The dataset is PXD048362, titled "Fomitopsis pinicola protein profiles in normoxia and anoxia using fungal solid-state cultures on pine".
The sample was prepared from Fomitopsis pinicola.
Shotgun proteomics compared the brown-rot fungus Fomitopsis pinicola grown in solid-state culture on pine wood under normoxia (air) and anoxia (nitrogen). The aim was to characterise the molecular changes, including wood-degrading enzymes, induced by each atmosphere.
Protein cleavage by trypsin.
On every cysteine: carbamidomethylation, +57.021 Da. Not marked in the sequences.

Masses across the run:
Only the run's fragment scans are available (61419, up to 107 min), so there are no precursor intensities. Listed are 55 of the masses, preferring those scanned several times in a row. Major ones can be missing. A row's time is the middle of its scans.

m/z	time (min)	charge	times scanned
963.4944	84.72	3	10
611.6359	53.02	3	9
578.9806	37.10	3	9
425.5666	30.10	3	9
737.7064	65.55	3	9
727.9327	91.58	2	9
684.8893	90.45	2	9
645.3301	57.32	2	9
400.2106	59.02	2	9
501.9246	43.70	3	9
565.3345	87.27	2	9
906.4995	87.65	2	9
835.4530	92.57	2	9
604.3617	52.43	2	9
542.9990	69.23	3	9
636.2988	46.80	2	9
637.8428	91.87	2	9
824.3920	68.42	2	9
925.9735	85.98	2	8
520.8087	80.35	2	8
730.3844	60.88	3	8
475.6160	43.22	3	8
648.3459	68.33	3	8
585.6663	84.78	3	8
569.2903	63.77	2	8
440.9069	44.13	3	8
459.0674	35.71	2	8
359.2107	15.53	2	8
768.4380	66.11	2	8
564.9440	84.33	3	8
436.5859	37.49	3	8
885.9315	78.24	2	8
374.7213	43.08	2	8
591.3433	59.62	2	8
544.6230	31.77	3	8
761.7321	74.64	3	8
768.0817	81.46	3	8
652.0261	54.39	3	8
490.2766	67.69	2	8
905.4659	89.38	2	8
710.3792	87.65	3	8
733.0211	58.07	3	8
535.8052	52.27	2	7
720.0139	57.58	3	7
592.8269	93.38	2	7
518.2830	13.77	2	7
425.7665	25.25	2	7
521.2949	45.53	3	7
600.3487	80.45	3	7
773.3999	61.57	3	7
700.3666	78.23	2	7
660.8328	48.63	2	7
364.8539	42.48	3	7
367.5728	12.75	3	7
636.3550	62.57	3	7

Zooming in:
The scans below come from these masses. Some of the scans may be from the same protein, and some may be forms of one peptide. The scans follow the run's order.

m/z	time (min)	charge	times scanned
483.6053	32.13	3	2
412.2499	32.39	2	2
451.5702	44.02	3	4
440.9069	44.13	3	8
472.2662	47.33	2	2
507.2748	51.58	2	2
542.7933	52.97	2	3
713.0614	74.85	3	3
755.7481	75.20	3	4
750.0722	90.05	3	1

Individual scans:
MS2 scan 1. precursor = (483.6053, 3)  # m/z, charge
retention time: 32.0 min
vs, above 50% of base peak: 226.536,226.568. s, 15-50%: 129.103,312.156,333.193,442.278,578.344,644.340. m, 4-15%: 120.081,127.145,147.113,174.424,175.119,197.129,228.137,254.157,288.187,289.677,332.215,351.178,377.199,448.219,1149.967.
Explained peaks:
ion	m/z
y1	147.11
y2	333.19
y3	448.22
y5	644.34
b5++	254.16
b6	578.34
b6++	289.68
y1-H2O	129.10
int PVD	312.16
int HAAA	351.18
Interpretation: KVHAAALNPVDWK
Confidence: 0.99

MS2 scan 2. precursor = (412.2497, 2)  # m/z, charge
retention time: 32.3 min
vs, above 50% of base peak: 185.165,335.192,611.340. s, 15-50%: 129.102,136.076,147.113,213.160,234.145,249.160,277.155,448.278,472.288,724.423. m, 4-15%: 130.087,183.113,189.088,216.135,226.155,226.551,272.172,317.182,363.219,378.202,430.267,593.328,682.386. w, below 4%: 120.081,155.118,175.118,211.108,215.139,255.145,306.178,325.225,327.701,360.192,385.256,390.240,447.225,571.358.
Explained peaks:
ion	m/z
y1	147.11
y2	234.15
y3	335.19
y4	448.28
y5	611.34
y5++	306.18
y6	724.42
b2	213.16
y1-H2O	129.10
y1-NH3	130.09
y2-H2O	216.14
y3-H2O	317.18
y4-H2O	430.27
y5-H2O	593.33
a2	185.17
int TS	189.09
int LT	215.14
int LY-CO	249.16
int LY	277.16
int YLT-H2O	360.19
int YLT	378.20
int LYL	390.24
imm Y	136.08
Interpretation: VLYLTSK
Confidence: 0.99

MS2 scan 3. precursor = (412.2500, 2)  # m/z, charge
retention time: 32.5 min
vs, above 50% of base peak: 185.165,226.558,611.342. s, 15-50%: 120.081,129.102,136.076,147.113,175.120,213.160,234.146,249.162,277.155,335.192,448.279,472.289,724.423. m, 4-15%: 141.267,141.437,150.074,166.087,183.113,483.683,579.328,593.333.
The same precursor as scan 2 and at about the same time. Shared peaks include that scan's b2, y1, y2, y3, y4, y5 and y6.
Explained peaks:
ion	m/z
y1	147.11
y2	234.15
y3	335.19
y4	448.28
y5	611.34
y6	724.42
b2	213.16
y1-H2O	129.10
y5-H2O	593.33
a2	185.17
int LY-CO	249.16
int LY	277.16
imm Y	136.08
Interpretation: VLYLTSK
Confidence: 0.99

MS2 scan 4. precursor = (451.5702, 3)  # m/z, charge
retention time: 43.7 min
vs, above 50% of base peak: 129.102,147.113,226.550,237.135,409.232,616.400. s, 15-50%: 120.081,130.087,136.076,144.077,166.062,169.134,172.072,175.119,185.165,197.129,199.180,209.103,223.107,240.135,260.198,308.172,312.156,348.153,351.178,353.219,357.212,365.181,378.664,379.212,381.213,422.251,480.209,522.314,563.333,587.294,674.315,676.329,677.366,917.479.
Explained peaks:
ion	m/z
y1	147.11
y2	365.18
y3	480.21
y5	676.33
b2	237.14
b3	308.17
b4	379.21
b6	563.33
b7	677.37
y1-H2O	129.10
y1-NH3	130.09
y2-NH3	348.15
int PVD	312.16
int HAAA	351.18
Interpretation: VHAAALNPVDW(diox)K
Confidence: 0.90

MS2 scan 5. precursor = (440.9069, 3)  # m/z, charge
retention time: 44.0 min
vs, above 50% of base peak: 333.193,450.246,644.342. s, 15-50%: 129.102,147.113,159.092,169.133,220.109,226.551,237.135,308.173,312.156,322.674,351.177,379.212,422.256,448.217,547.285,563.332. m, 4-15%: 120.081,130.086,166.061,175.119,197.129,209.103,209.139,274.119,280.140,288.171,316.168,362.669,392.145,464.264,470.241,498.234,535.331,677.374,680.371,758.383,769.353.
Compared with scan 4, this peptide measures about 31.99 Da lighter. The peaks in common include scan 4's b2, b3, b4, b6, b7 and y1. Shifted by that mass: that scan's y2 to 333.19, y3 to 448.22, y5 to 644.34.
Explained peaks:
ion	m/z
y1	147.11
y2	333.19
y3	448.22
y4	547.29
y5	644.34
y5++	322.67
y6	758.38
b2	237.14
b3	308.17
b4	379.21
b5	450.25
b6	563.33
b7	677.37
y1-H2O	129.10
y1-NH3	130.09
y2-NH3	316.17
a2	209.14
int PV-CO	169.13
int PV	197.13
int HA	209.10
int HAA	280.14
int PVD	312.16
int HAAA	351.18
int PVDW	498.23
imm W	159.09
Interpretation: VHAAALNPVDWK
Confidence: 0.99

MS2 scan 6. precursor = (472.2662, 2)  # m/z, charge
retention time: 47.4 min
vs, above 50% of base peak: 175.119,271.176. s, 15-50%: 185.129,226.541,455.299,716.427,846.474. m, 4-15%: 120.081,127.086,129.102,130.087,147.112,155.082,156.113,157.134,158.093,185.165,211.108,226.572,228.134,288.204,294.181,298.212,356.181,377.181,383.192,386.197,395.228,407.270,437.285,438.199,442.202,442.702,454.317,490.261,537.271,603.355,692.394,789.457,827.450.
Explained peaks:
ion	m/z
y1	147.11
y2	294.18
y3	407.27
y6	692.39
y7	789.46
y7++	395.23
y8	846.47
b2	155.08
b5	438.20
b6	537.27
y1-H2O	129.10
y1-NH3	130.09
a2	127.09
int PGEV	383.19
imm F	120.08
Interpretation: PGPGEVLFK
Confidence: 0.99

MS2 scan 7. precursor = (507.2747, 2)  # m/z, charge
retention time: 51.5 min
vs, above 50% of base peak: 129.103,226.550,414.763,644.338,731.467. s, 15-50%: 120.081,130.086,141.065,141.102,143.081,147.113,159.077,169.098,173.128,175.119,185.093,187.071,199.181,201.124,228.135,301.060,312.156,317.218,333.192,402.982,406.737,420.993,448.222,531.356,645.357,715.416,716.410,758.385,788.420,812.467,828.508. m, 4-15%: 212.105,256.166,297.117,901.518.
Relative to scan 5, this peptide measures about 307.16 Da lighter. The peaks in common include scan 5's y1, y2, y3, y5 and y6. Shifted by that mass: that scan's b5 to 143.08 (b2 here), b6 to 256.17 (b3 here).
Explained peaks:
ion	m/z
y1	147.11
y2	333.19
y3	448.22
y5	644.34
y6	758.39
b2	143.08
b3	256.17
y1-H2O	129.10
y1-NH3	130.09
int PVD	312.16
Interpretation: AALNPVDWK
Confidence: 0.99

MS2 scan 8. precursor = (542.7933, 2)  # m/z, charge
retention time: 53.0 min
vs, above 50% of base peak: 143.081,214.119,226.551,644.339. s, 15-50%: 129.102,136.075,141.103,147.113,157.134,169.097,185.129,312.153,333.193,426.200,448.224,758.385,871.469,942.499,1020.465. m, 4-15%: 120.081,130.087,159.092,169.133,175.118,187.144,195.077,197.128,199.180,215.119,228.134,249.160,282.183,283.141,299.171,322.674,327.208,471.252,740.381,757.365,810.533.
Relative to scan 7, this peptide measures about 71.04 Da heavier. The peaks in common include scan 7's b2, y1, y2, y3, y5 and y6.
Explained peaks:
ion	m/z
y1	147.11
y2	333.19
y3	448.22
y5	644.34
y5++	322.67
y6	758.39
y7	871.47
y8	942.50
b2	143.08
b3	214.12
y1-H2O	129.10
y1-NH3	130.09
y6-H2O	740.38
int AL-CO	157.13
int PV-CO	169.13
int AL	185.13
int PV	197.13
int LN	228.13
int ALN	299.17
int PVD	312.15
int NPVD	426.20
imm W	159.09
Interpretation: AAALNPVDWK
Confidence: 0.99

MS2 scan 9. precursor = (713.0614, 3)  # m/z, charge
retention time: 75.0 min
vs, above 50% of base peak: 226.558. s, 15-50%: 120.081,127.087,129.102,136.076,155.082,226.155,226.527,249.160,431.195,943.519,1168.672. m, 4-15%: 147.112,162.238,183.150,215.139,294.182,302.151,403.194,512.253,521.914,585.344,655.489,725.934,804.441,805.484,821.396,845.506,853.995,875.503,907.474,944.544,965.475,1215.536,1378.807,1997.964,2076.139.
Explained peaks:
ion	m/z
y1	147.11
y2	294.18
y9	943.52
y11	1168.67
y13	1378.81
y17++	854.00
b2	155.08
b3	302.15
b4	431.20
y1-H2O	129.10
b5-H2O	512.25
a2	127.09
a4	403.19
imm F	120.08
Interpretation: GPFEVGTAPIPKPGPGEVLFK
Confidence: 0.90

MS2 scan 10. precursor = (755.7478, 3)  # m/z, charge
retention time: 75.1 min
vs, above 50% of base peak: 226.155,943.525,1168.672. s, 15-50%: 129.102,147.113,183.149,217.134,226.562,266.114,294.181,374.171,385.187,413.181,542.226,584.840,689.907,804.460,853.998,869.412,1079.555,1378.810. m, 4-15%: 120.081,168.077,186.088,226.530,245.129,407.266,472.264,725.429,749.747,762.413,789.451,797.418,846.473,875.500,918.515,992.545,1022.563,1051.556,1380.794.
Compared with scan 9, this peptide measures about 128.06 Da heavier. The peaks in common include scan 9's y1, y2, y9, y11, y13 and y17++.
Explained peaks:
ion	m/z
y1	147.11
y2	294.18
y3	407.27
y7	789.45
y8	846.47
y9	943.53
y9++	472.26
y11	1168.67
y11++	584.84
y13	1378.81
y13++	689.91
y14++	725.43
y16++	804.46
y17++	854.00
y18++	918.52
b2	186.09
y1-H2O	129.10
b2-H2O	168.08
b3-NH3	266.11
b4-NH3	413.18
b5-NH3	542.23
b9-H2O	869.41
b11-H2O	1079.56
b21-NH3++	1051.56
precursor-H2O+++	749.75
int PF-CO	217.13
int PK	226.16
int PF	245.13
int PFE	374.17
imm F	120.08
Interpretation: QGPFEVGTAPIPKPGPGEVLFK
Confidence: 0.99

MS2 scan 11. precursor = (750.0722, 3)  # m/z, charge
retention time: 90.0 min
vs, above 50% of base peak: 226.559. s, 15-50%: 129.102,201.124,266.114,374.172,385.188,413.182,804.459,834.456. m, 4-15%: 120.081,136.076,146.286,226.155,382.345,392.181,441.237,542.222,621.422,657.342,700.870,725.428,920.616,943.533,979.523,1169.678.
Compared with scan 10, this peptide measures about 17.03 Da lighter. Recurring here: that scan's y9, y14++ and y16++.
Explained peaks:
ion	m/z
y9	943.53
y14++	725.43
y16++	804.46
b3	266.11
b4	413.18
b5	542.22
y1-H2O	129.10
a4	385.19
int PFE	374.17
imm F	120.08
Interpretation: (pyro)-QGPFEVGTAPIPKPGPGEVLFK
Confidence: 0.90

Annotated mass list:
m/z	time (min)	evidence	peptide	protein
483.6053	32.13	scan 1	KVHAAALNPVDWK	Enoyl reductase (ER) domain-containing protein (S8FFX6)
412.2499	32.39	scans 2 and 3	VLYLTSK	Enoyl reductase (ER) domain-containing protein (S8FFX6)
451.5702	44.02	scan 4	VHAAALNPVDW(diox)K	Enoyl reductase (ER) domain-containing protein (S8FFX6)
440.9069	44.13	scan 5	VHAAALNPVDWK	Enoyl reductase (ER) domain-containing protein (S8FFX6)
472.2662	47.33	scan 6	PGPGEVLFK	Enoyl reductase (ER) domain-containing protein (S8FFX6)
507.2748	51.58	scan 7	AALNPVDWK	Enoyl reductase (ER) domain-containing protein (S8FFX6)
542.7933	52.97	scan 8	AAALNPVDWK	Enoyl reductase (ER) domain-containing protein (S8FFX6)
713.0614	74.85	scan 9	GPFEVGTAPIPKPGPGEVLFK	Enoyl reductase (ER) domain-containing protein (S8FFX6)
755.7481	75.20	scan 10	QGPFEVGTAPIPKPGPGEVLFK	Enoyl reductase (ER) domain-containing protein (S8FFX6)
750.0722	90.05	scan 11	(pyro)-QGPFEVGTAPIPKPGPGEVLFK	Enoyl reductase (ER) domain-containing protein (S8FFX6)

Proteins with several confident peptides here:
- Scans 1, 2, 3, 4, 5, 6, 7, 8, 9, 10 and 11: 8 peptides of Enoyl reductase (ER) domain-containing protein (FOMPIDRAFT_1023738, S8FFX6, Fomitopsis schrenkii). These scans cover residues 6-46 of its 346 residues.